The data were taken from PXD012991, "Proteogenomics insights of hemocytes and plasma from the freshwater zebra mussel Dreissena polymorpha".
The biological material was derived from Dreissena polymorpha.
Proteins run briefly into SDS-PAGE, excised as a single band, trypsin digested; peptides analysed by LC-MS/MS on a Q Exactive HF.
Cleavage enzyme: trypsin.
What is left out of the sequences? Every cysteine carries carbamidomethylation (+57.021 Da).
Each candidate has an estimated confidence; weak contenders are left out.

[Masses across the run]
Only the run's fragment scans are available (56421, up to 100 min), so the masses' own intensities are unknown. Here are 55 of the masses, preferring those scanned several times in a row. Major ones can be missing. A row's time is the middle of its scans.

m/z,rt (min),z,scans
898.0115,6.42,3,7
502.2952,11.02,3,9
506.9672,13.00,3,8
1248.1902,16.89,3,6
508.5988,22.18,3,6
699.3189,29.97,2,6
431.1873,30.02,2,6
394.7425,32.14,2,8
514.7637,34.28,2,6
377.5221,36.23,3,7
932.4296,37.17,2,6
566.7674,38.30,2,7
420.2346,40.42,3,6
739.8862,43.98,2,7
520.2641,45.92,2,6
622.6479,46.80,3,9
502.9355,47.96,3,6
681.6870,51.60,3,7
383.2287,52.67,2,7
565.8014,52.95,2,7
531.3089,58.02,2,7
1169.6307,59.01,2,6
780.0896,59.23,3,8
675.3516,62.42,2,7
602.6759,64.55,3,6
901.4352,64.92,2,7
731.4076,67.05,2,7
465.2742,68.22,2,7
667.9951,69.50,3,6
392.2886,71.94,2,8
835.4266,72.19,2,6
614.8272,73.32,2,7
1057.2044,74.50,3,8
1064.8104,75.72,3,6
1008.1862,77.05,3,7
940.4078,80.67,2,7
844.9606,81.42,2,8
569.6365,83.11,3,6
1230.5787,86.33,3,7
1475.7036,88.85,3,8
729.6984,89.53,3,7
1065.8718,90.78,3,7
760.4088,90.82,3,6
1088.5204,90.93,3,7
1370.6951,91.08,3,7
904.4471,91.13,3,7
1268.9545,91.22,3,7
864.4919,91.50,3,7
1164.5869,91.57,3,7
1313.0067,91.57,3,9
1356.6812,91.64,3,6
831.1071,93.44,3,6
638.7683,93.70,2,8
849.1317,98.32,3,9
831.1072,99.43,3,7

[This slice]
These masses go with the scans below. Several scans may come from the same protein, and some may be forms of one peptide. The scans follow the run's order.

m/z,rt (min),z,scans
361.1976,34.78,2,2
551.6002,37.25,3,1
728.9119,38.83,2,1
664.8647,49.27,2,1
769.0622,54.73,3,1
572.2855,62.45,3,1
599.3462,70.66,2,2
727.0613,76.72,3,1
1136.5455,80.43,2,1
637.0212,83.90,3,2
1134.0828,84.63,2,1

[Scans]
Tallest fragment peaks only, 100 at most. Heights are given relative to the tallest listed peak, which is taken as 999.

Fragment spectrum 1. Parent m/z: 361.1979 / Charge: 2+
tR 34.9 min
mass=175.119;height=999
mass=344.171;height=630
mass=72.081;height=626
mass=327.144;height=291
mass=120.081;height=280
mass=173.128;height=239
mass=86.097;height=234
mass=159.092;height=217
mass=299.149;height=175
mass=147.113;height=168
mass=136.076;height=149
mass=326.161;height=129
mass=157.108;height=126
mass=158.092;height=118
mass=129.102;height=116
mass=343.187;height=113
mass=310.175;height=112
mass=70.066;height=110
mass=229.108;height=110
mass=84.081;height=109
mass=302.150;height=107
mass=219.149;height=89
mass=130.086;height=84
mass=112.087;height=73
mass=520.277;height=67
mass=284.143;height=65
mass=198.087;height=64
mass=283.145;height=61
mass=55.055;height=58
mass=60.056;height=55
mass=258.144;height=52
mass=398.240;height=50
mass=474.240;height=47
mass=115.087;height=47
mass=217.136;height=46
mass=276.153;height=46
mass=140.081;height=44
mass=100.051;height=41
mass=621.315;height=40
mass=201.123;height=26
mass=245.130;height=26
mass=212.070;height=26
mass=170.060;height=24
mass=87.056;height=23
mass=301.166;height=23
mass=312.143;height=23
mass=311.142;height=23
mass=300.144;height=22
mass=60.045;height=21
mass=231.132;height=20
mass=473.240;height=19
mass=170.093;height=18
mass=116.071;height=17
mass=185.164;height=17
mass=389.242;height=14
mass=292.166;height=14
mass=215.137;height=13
Fragment matches: no assignments
Sequences that fit: unidentified

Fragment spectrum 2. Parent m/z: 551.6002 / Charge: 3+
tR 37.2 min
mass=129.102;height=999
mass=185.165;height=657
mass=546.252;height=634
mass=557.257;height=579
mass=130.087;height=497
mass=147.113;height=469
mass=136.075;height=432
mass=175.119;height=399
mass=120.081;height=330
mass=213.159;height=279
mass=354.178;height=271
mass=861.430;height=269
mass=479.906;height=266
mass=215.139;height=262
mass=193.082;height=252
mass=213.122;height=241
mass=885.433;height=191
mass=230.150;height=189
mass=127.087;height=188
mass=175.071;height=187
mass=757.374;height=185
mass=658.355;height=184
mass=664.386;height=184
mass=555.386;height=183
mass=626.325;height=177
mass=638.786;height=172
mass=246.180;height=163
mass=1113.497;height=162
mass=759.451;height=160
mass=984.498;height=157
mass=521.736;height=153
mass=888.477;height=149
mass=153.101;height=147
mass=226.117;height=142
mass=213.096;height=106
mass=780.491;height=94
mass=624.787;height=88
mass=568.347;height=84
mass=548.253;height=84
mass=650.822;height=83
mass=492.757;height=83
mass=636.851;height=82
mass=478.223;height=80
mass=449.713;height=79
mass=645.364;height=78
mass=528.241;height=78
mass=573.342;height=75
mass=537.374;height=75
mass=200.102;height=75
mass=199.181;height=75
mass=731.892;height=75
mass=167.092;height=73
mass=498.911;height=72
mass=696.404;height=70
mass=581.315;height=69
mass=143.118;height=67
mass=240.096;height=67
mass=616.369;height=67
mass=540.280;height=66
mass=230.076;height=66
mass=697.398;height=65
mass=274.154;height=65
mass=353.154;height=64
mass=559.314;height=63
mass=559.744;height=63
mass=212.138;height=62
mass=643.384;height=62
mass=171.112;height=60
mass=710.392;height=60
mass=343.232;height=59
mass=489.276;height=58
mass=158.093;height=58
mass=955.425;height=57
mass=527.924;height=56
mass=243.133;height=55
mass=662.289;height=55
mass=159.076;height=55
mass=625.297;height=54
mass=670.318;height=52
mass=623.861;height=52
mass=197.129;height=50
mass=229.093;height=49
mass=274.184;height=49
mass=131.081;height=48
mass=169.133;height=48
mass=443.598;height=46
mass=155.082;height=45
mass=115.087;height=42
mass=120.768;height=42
Fragment matches: 147.113 y1, 246.180 y2, 540.280 y4, 650.822 y10++, 498.911 y12+++, 159.076 b2, 353.154 b4, 1113.497 b10, 557.257 b10++, 638.786 b11++, 129.102 y1-H2O, 130.087 y1-NH3, 548.253 b10-H2O++, 131.081 a2, 120.081 imm. F, 136.075 imm. Y
Sequences that fit:
1. ASGHVDRFQDYMVK, good
From: glycine--tRNA ligase (DPMN_058679, A0A9D4C2M6)
Probably co-isolated: VLTKIPGAQSS (2+), giving 193.082 y2, 213.159 b2, 546.252 y6, 555.386 b5, 780.491 b8, 888.477 y9

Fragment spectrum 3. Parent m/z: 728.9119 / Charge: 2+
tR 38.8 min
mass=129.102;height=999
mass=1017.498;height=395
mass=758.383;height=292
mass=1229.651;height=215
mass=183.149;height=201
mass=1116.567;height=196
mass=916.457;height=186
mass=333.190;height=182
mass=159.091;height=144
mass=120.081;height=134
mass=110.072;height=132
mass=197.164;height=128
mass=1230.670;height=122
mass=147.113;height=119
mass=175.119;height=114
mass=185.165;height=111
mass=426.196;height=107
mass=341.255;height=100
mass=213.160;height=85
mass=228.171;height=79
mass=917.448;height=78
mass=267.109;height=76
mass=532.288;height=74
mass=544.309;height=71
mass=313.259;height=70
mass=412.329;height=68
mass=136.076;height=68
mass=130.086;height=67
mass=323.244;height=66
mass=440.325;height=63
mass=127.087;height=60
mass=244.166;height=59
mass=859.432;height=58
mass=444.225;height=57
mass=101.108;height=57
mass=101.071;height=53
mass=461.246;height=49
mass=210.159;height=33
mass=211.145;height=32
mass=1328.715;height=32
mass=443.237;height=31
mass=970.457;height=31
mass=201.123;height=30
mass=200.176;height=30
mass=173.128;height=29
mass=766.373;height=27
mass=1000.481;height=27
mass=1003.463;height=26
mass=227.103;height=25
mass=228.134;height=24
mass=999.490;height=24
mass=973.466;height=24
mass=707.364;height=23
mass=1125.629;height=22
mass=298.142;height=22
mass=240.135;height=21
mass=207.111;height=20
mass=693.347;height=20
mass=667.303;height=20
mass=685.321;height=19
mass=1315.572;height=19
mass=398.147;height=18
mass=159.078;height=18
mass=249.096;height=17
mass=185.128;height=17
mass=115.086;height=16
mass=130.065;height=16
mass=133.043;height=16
Fragment matches: 147.113 y1, 333.190 y2, 461.246 y3, 532.288 y4, 758.383 y6, 859.432 y7, 916.457 y8, 1017.498 y9, 1116.567 y10, 1229.651 y11, 1328.715 y12, 228.171 b2, 341.255 b3, 440.325 b4, 129.102 y1-H2O, 130.086 y1-NH3, 443.237 y3-H2O, 444.225 y3-NH3, 999.490 y9-H2O, 1000.481 y9-NH3, 210.159 b2-H2O, 211.145 b2-NH3, 323.244 b3-H2O, 101.108 a1, 200.176 a2, 313.259 a3, 412.329 a4, 173.128 int. VT-CO, 185.165 int. VI-CO, 201.123 int. VT, 213.160 int. VI, 227.103 int. PE, 426.196 int. PEAQ, 101.071 imm. Q, 159.091 imm. W
Sequences that fit:
1. KVIVTGTPEAQWK, firm
From: K Homology domain-containing protein (DPMN_062234, A0A9D4HHY5)

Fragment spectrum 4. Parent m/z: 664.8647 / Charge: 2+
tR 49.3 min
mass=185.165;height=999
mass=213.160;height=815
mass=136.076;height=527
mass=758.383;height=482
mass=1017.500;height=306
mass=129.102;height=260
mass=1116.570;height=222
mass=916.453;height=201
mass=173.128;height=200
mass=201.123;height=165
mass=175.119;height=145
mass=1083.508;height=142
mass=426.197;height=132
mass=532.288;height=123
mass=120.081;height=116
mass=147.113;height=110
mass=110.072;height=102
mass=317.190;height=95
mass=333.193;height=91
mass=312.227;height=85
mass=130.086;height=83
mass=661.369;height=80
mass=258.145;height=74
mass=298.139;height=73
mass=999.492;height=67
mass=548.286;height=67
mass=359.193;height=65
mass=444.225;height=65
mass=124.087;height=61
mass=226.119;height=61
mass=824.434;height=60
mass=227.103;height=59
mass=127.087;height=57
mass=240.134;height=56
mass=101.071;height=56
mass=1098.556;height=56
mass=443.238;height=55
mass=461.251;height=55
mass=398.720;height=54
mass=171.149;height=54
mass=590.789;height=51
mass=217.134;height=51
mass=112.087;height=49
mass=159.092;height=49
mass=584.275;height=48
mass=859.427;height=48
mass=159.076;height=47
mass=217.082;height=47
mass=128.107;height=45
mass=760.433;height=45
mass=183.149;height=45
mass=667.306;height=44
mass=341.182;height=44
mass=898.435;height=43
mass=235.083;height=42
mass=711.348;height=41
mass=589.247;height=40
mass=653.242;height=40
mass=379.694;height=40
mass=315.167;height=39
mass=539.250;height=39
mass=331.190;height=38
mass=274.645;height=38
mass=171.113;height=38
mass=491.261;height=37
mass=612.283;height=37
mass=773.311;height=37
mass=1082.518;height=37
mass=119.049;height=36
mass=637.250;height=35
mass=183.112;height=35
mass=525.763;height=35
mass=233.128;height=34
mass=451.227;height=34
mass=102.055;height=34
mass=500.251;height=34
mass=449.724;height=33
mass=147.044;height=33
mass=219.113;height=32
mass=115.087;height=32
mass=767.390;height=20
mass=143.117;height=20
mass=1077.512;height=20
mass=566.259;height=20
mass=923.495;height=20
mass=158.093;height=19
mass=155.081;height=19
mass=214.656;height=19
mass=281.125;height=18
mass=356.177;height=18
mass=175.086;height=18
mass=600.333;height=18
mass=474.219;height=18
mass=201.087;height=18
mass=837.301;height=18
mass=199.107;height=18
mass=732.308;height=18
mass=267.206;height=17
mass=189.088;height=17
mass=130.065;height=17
Compared with scan 3, this peptide measures about 128.09 Da lighter. The peaks in common include scan 3's y2, y3, y4, y6, y7, y8, y9 and y10. Shifted by that mass: scan 3's b3 to 213.160 (b2 here), b4 to 312.227 (b3 here).
Fragment matches: 147.113 y1, 333.193 y2, 461.251 y3, 532.288 y4, 758.383 y6, 379.694 y6++, 859.427 y7, 916.453 y8, 1017.500 y9, 1116.570 y10, 213.160 b2, 312.227 b3, 129.102 y1-H2O, 130.086 y1-NH3, 443.238 y3-H2O, 444.225 y3-NH3, 898.435 y8-H2O, 449.724 y8-H2O++, 999.492 y9-H2O, 500.251 y9-H2O++, 1098.556 y10-H2O, 185.165 a2, 159.076 int. TG, 171.113 int. TP-CO, 173.128 int. VT-CO, 183.112 int. VT-H2O, 199.107 int. TP, 201.087 int. EA, 201.123 int. VT, 227.103 int. PE, 240.134 int. VTG-H2O, 258.145 int. VTG, 298.139 int. PEA, 359.193 int. VTGT, 426.197 int. PEAQ, 101.071 imm. Q, 102.055 imm. E, 159.092 imm. W
Sequences that fit:
1. VIVTGTPEAQWK, firm
From: K Homology domain-containing protein (DPMN_062234, A0A9D4HHY5)

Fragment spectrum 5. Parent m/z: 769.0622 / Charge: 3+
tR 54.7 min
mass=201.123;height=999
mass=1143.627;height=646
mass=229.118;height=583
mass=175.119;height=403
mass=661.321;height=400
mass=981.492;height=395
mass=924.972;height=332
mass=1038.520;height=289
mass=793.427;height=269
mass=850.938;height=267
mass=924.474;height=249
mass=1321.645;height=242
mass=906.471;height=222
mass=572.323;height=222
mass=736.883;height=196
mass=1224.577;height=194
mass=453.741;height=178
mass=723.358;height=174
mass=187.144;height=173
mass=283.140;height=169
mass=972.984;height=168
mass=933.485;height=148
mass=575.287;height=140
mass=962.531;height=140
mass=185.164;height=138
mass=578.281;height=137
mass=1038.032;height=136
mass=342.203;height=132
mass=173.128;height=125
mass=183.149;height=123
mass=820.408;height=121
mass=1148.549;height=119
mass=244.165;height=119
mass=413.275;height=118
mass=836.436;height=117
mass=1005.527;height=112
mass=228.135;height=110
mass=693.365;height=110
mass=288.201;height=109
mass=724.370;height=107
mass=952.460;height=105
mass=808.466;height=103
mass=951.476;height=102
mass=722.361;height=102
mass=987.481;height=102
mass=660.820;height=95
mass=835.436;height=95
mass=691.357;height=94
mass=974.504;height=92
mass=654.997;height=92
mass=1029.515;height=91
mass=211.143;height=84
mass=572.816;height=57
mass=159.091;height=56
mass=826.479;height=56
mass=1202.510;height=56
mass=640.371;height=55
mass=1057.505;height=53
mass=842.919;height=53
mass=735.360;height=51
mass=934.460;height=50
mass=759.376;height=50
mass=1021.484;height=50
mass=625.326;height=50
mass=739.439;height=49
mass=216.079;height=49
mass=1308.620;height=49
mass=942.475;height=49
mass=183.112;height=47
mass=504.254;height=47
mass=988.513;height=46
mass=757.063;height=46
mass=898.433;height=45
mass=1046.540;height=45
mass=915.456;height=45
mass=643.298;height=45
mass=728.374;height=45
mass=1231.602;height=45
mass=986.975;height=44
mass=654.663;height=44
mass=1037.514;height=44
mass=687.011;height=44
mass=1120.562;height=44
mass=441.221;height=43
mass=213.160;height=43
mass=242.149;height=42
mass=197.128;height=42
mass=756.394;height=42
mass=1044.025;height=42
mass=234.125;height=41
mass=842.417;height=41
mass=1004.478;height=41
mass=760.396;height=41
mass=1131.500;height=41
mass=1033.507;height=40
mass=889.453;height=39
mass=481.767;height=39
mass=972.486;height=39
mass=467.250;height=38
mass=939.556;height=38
Fragment matches: 175.119 y1, 906.471 y9, 453.741 y9++, 1120.562 y11, 693.365 y13++, 736.883 y14++, 793.427 y15++, 850.938 y16++, 924.474 y17++, 981.492 y18++, 654.663 y18+++, 1038.032 y19++, 229.118 b2, 342.203 b3, 986.975 b19++, 889.453 y9-NH3, 1004.478 y10-NH3, 728.374 y14-NH3++, 842.417 y16-NH3++, 915.456 y17-H2O++, 972.486 y18-H2O++, 972.984 y18-NH3++, 1029.515 y19-NH3++, 1037.514 b9-H2O, 201.123 a2, 654.997 y18+++ 13C, 842.919 y16-NH3++ 13C, 924.972 y17++ 13C, 987.481 b19++ 13C, 1038.520 b9-H2O 13C
Sequences that fit:
1. DLLNFDISHKVDSSSGSIGRR at M+2, firm
From: glycine--tRNA ligase (DPMN_058679, A0A9D4C2M6)

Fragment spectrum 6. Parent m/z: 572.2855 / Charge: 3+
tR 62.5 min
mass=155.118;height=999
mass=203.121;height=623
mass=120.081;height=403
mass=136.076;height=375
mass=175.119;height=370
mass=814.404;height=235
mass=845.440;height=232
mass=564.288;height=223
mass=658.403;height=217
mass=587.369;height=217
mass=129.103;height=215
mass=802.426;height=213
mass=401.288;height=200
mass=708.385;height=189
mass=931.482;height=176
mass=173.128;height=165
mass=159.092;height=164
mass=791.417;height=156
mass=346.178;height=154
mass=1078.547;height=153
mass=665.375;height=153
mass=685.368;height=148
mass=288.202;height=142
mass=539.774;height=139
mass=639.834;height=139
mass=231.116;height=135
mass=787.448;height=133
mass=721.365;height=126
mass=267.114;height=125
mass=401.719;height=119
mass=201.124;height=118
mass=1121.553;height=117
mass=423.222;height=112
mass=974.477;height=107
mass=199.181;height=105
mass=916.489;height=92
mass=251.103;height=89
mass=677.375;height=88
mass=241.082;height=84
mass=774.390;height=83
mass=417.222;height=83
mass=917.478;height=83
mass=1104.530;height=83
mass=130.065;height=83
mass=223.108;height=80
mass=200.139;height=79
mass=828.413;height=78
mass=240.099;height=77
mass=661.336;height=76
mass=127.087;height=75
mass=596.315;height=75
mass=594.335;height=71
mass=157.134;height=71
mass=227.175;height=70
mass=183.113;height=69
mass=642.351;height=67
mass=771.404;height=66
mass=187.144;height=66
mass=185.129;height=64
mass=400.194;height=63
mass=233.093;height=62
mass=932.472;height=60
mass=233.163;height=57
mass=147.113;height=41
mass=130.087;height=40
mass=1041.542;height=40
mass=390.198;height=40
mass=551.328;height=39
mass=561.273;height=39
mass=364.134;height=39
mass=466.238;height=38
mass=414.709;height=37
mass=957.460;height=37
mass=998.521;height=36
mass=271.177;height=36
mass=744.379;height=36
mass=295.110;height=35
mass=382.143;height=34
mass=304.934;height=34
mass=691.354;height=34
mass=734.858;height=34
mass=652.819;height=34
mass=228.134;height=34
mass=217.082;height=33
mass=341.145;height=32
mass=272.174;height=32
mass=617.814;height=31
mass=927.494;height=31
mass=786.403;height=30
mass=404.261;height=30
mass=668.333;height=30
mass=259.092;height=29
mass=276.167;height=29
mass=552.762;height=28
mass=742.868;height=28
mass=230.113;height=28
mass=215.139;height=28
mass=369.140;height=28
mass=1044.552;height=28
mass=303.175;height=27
Fragment matches: no assignments
Sequences that fit: none found

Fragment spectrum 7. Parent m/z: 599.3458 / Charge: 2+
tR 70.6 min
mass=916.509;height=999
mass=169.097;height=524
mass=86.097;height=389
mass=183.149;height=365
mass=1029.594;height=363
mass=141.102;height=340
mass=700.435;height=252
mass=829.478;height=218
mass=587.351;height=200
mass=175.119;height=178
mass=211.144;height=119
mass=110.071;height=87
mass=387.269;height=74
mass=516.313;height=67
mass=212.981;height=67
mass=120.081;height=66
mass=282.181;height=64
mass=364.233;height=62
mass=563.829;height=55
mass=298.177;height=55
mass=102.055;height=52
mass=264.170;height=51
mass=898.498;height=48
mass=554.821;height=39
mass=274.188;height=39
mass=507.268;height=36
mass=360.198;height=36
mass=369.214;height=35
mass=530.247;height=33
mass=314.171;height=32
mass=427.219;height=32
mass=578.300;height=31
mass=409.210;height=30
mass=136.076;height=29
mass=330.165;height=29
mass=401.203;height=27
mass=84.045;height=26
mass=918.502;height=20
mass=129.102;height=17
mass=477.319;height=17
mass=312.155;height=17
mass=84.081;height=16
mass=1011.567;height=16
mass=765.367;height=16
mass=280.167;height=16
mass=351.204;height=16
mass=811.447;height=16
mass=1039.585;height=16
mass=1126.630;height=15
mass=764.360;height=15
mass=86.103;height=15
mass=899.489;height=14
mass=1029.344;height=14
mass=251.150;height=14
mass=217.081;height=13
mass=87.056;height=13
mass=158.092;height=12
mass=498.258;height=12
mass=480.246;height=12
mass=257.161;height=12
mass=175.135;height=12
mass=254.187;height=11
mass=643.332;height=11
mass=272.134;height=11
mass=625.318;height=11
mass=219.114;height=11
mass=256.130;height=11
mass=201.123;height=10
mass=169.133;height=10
Fragment matches: 175.119 y1, 274.188 y2, 387.269 y3, 516.313 y4, 587.351 y5, 700.435 y6, 829.478 y7, 916.509 y8, 1029.594 y9, 563.829 y10++, 169.097 b2, 282.181 b3, 369.214 b4, 498.258 b5, 158.092 y1-NH3, 257.161 y2-NH3, 898.498 y8-H2O, 899.489 y8-NH3, 554.821 y10-H2O++, 264.170 b3-H2O, 351.204 b4-H2O, 480.246 b5-H2O, 141.102 a2, 254.187 a3, 183.149 int. PI-CO, 201.123 int. IS, 211.144 int. PI, 217.081 int. SE, 280.167 int. PIS-H2O, 298.177 int. PIS, 312.155 int. ISE-H2O, 314.171 int. ELA, 330.165 int. ISE, 401.203 int. SELA, 427.219 int. PISE, 84.045 imm. E-H2O, 86.097 imm. L/I, 102.055 imm. E
Sequences that fit:
1. APISELAEIVR, firm
From: glycine--tRNA ligase (DPMN_058679, A0A9D4C2M6)
Probably co-isolated: LLHLPVLNEGEAFANR (3+), giving 360.198 y3, 364.233 b3, 477.319 b4, 507.268 y4, 578.300 y5

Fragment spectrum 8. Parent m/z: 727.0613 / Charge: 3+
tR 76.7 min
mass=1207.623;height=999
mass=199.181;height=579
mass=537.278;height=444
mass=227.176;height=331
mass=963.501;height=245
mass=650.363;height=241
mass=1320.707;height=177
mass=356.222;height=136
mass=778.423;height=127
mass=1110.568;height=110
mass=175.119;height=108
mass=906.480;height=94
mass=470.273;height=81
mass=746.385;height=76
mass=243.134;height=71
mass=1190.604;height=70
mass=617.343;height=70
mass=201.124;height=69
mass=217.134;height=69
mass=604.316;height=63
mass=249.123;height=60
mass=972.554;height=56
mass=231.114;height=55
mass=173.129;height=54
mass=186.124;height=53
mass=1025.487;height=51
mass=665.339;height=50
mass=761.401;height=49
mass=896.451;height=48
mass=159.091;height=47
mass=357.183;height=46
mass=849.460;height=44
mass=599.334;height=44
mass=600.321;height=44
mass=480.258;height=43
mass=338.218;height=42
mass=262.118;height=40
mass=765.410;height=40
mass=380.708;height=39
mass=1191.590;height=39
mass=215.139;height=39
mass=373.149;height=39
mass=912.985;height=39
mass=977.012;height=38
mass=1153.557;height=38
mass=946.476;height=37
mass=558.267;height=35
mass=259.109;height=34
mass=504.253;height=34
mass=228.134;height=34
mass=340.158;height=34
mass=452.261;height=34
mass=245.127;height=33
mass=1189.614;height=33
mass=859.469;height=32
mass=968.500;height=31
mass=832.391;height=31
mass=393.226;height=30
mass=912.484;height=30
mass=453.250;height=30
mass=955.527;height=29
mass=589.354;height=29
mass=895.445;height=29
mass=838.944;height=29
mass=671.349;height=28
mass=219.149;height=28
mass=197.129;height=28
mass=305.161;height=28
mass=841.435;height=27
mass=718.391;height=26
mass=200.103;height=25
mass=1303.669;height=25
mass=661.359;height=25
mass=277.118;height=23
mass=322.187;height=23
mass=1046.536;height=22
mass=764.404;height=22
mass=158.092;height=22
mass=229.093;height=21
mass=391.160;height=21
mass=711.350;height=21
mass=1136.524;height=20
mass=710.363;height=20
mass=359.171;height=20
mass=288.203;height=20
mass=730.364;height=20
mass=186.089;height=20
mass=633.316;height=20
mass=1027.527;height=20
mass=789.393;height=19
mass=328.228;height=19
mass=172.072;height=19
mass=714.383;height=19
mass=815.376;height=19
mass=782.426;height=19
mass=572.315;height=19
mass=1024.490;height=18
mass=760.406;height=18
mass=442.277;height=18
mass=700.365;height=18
Fragment matches: 175.119 y1, 322.187 y2, 393.226 y3, 480.258 y4, 537.278 y5, 650.363 y6, 778.423 y7, 849.460 y8, 906.480 y9, 963.501 y10, 1110.568 y11, 1207.623 y12, 604.316 y12++, 1320.707 y13, 838.944 y17++, 912.484 y18++, 977.012 y19++, 227.176 b2, 356.222 b3, 859.469 b8, 972.554 b9, 765.410 b15++, 158.092 y1-NH3, 305.161 y2-NH3, 760.406 y7-H2O, 761.401 y7-NH3, 380.708 y7-H2O++, 946.476 y10-NH3, 1189.614 y12-H2O, 1190.604 y12-NH3, 1303.669 y13-NH3, 968.500 y19-NH3++, 955.527 b9-NH3, 199.181 a2, 172.072 int. NG, 186.089 int. GGA, 186.124 int. GK, 200.103 int. AQ, 215.139 int. LE-CO, 217.134 int. PF-CO, 229.093 int. NGG, 243.134 int. LE, 245.127 int. PF, 249.123 int. EF-CO, 259.109 int. EF-H2O, 262.118 int. FN, 277.118 int. EF, 359.171 int. PFGG, 373.149 int. EFN-H2O, 391.160 int. EFN, 558.267 int. PFGGAQ, 912.985 y18++ 13C
Sequences that fit:
1. LLEFNGGKLPFGGAQIGSAFR, firm
From: glycine--tRNA ligase (DPMN_058679, A0A9D4C2M6)

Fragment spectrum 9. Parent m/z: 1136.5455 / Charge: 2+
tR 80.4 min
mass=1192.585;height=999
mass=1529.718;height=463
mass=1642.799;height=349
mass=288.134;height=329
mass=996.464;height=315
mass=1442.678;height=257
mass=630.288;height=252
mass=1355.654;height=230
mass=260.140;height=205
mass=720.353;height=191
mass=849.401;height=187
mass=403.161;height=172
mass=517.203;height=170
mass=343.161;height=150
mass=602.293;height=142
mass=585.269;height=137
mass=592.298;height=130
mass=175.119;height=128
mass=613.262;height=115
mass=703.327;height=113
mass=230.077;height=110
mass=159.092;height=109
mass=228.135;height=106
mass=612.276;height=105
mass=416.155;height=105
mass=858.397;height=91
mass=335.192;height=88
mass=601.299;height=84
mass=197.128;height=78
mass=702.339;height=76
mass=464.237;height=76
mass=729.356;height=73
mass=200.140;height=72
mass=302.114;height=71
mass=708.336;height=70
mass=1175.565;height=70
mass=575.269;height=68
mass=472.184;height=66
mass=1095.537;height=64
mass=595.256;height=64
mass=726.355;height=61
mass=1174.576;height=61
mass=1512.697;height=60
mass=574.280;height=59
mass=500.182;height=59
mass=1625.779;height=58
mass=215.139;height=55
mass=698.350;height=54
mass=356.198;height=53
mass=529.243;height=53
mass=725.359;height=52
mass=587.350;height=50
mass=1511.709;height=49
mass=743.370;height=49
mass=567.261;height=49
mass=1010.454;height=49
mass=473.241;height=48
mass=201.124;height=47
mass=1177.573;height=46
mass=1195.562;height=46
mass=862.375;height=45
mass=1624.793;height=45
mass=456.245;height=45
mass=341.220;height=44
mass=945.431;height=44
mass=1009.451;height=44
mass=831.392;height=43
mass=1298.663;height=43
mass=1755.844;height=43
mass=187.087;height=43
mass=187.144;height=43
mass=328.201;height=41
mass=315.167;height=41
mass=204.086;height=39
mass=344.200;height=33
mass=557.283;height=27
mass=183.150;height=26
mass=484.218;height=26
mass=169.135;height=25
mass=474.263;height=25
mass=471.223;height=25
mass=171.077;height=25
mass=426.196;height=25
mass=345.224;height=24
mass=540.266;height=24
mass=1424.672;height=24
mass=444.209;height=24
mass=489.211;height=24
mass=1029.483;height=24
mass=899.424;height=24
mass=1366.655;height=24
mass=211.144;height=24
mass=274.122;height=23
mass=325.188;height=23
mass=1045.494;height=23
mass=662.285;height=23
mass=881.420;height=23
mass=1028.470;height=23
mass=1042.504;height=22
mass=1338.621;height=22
Fragment matches: 335.192 y3, 464.237 y4, 592.298 y5, 720.353 y6, 849.401 y7, 996.464 y8, 1095.537 y9, 1192.585 y10, 1355.654 y11, 1442.678 y12, 1529.718 y13, 1642.799 y14, 288.134 b2, 403.161 b3, 517.203 b4, 630.288 b5, 743.370 b6, 574.280 y5-H2O, 575.269 y5-NH3, 702.339 y6-H2O, 703.327 y6-NH3, 831.392 y7-H2O, 1174.576 y10-H2O, 1175.565 y10-NH3, 1338.621 y11-NH3, 1424.672 y12-H2O, 1511.709 y13-H2O, 1512.697 y13-NH3, 1624.793 y14-H2O, 1625.779 y14-NH3, 500.182 b4-NH3, 612.276 b5-H2O, 613.262 b5-NH3, 725.359 b6-H2O, 726.355 b6-NH3, 899.424 b8-H2O, 260.140 a2, 489.211 a4, 602.293 a5, 169.135 int. PV-CO, 197.128 int. PV, 200.140 int. NI-CO, 201.124 int. LS, 228.135 int. NI, 230.077 int. DN, 302.114 int. WD, 341.220 int. NIL, 343.161 int. DNI, 416.155 int. WDN, 456.245 int. DNIL, 473.241 int. PVFE, 529.243 int. WDNI, 601.299 int. PVFEQ, 729.356 int. PVFEQQ, 159.092 imm. W
Sequences that fit:
1. TWDNILSSYPVFEQQESTK, firm
From: a variant or close relative of glycine--tRNA ligase (DPMN_058679, A0A9D4C2M6)

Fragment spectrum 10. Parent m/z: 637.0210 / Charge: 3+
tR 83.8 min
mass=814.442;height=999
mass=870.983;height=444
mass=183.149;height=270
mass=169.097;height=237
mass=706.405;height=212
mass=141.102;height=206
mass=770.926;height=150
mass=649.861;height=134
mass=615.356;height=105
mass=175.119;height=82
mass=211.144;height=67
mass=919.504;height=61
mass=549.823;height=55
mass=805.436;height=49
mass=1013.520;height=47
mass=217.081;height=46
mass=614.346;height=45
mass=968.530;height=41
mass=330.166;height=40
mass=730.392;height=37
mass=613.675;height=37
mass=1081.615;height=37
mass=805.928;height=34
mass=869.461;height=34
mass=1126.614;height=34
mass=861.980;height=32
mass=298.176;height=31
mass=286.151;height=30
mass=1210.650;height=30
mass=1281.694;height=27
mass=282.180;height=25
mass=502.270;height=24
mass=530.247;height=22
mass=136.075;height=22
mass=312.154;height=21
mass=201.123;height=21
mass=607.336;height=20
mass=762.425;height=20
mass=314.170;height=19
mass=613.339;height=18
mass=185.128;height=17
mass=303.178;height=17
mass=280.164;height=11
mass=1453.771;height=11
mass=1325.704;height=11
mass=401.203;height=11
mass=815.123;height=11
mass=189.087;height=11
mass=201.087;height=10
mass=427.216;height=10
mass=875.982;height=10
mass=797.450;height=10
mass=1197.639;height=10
Against scan 7, the neutral mass is about 711.36 Da heavier. Shared peaks include that scan's b2, b3 and y1. Moved by the same mass, divided by the ion's charge: scan 7's y10++ to 919.504 (y16++ here).
Fragment matches: 175.119 y1, 303.178 y2, 502.270 y4, 615.356 y5, 549.823 y9++, 614.346 y10++, 649.861 y11++, 706.405 y12++, 770.926 y13++, 814.442 y14++, 870.983 y15++, 919.504 y16++, 613.339 y16+++, 169.097 b2, 282.180 b3, 286.151 y2-NH3, 869.461 y7-NH3, 968.530 y8-NH3, 1081.615 y9-NH3, 1210.650 y10-NH3, 1281.694 y11-NH3, 805.436 y14-H2O++, 805.928 y14-NH3++, 861.980 y15-H2O++, 141.102 a2, 183.149 int. PI-CO, 185.128 int. LA, 189.087 int. SE-CO, 201.087 int. AE, 201.123 int. IS, 211.144 int. PI, 217.081 int. SE, 280.164 int. PIS-H2O, 298.176 int. PIS, 312.154 int. ISE-H2O, 314.170 int. ELA, 330.166 int. ISE, 401.203 int. SELA, 427.216 int. PISE, 613.675 y16+++ 13C
Sequences that fit:
1. APISELAEIVRDLAQQR, firm
From: glycine--tRNA ligase (DPMN_058679, A0A9D4C2M6)

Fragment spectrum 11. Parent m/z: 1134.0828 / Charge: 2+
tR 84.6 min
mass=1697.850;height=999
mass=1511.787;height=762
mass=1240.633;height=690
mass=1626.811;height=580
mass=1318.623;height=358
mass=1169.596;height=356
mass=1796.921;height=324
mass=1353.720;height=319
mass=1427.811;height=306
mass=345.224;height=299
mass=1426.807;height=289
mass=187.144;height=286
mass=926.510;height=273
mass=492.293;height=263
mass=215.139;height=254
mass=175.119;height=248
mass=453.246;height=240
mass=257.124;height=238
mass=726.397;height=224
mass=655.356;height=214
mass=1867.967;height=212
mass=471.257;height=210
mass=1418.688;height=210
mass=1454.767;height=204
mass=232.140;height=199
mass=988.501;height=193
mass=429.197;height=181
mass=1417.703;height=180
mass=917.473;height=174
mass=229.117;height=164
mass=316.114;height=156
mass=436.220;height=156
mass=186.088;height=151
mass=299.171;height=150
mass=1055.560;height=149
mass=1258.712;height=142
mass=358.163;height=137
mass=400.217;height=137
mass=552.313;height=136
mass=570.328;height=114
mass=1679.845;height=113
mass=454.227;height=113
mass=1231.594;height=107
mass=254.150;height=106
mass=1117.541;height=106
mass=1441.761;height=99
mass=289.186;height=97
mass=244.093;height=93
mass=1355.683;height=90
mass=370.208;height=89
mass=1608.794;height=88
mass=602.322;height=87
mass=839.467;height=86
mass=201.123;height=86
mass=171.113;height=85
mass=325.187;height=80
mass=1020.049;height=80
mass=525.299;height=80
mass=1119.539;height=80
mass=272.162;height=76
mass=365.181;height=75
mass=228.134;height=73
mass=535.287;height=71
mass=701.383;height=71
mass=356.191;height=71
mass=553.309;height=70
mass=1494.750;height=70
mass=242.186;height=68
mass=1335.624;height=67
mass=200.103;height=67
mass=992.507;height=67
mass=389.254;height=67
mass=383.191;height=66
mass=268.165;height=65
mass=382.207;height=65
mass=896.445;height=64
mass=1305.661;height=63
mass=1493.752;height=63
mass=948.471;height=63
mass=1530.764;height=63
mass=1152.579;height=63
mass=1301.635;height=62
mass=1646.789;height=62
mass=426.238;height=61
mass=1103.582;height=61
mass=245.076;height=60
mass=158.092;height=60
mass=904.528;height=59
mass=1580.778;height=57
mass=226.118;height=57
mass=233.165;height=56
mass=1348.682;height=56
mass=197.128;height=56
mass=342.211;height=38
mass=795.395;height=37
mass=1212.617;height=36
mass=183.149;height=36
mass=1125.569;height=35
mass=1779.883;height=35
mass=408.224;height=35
Fragment matches: 175.119 y1, 232.140 y2, 345.224 y3, 492.293 y4, 655.356 y5, 726.397 y6, 926.510 y8, 1055.560 y9, 1169.596 y10, 1240.633 y11, 1353.720 y12, 1454.767 y13, 1511.787 y14, 1626.811 y15, 1697.850 y16, 1796.921 y17, 1867.967 y18, 215.139 b2, 272.162 b3, 400.217 b4, 471.257 b5, 570.328 b6, 1212.617 b13, 158.092 y1-NH3, 1152.579 y10-NH3, 1494.750 y14-NH3, 1608.794 y15-H2O, 1679.845 y16-H2O, 1779.883 y17-NH3, 197.128 b2-H2O, 254.150 b3-H2O, 382.207 b4-H2O, 383.191 b4-NH3, 453.246 b5-H2O, 454.227 b5-NH3, 552.313 b6-H2O, 795.395 b9-H2O, 896.445 b10-H2O, 187.144 a2, 1125.569 prec-NH3++, 171.113 int. LG, 186.088 int. GQ, 200.103 int. QA, 201.123 int. SL, 244.093 int. NE, 257.124 int. GQA, 299.171 int. LGQ, 356.191 int. GQAV, 370.208 int. LGQA
Sequences that fit:
1. TLGQAVADGTIANESLAYFLGR, firm
From: glycine--tRNA ligase (DPMN_058679, A0A9D4C2M6)

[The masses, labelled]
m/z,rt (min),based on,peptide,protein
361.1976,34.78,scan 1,unknown,-
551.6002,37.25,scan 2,ASGHVDRFQDYMVK,glycine--tRNA ligase (A0A9D4C2M6)
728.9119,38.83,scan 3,KVIVTGTPEAQWK,K Homology domain-containing protein (A0A9D4HHY5)
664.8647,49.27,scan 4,VIVTGTPEAQWK,K Homology domain-containing protein (A0A9D4HHY5)
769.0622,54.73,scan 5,DLLNFDISHKVDSSSGSIGRR at M+2,glycine--tRNA ligase (A0A9D4C2M6)
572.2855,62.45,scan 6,unknown,-
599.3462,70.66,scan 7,APISELAEIVR,glycine--tRNA ligase (A0A9D4C2M6)
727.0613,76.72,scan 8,LLEFNGGKLPFGGAQIGSAFR,glycine--tRNA ligase (A0A9D4C2M6)
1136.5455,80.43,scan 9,TWDNILSSYPVFEQQESTK,a variant or close relative of glycine--tRNA ligase (A0A9D4C2M6)
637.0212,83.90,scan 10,APISELAEIVRDLAQQR,glycine--tRNA ligase (A0A9D4C2M6)
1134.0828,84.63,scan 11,TLGQAVADGTIANESLAYFLGR,glycine--tRNA ligase (A0A9D4C2M6)

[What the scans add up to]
- Scans 2, 5, 7, 8, 9, 10 and 11: 7 peptides of glycine--tRNA ligase (DPMN_058679, A0A9D4C2M6) or of its close relatives.
- Scans 3 and 4: 2 peptides of K Homology domain-containing protein (DPMN_062234, A0A9D4HHY5). These scans cover residues 144-156 of its 161 residues.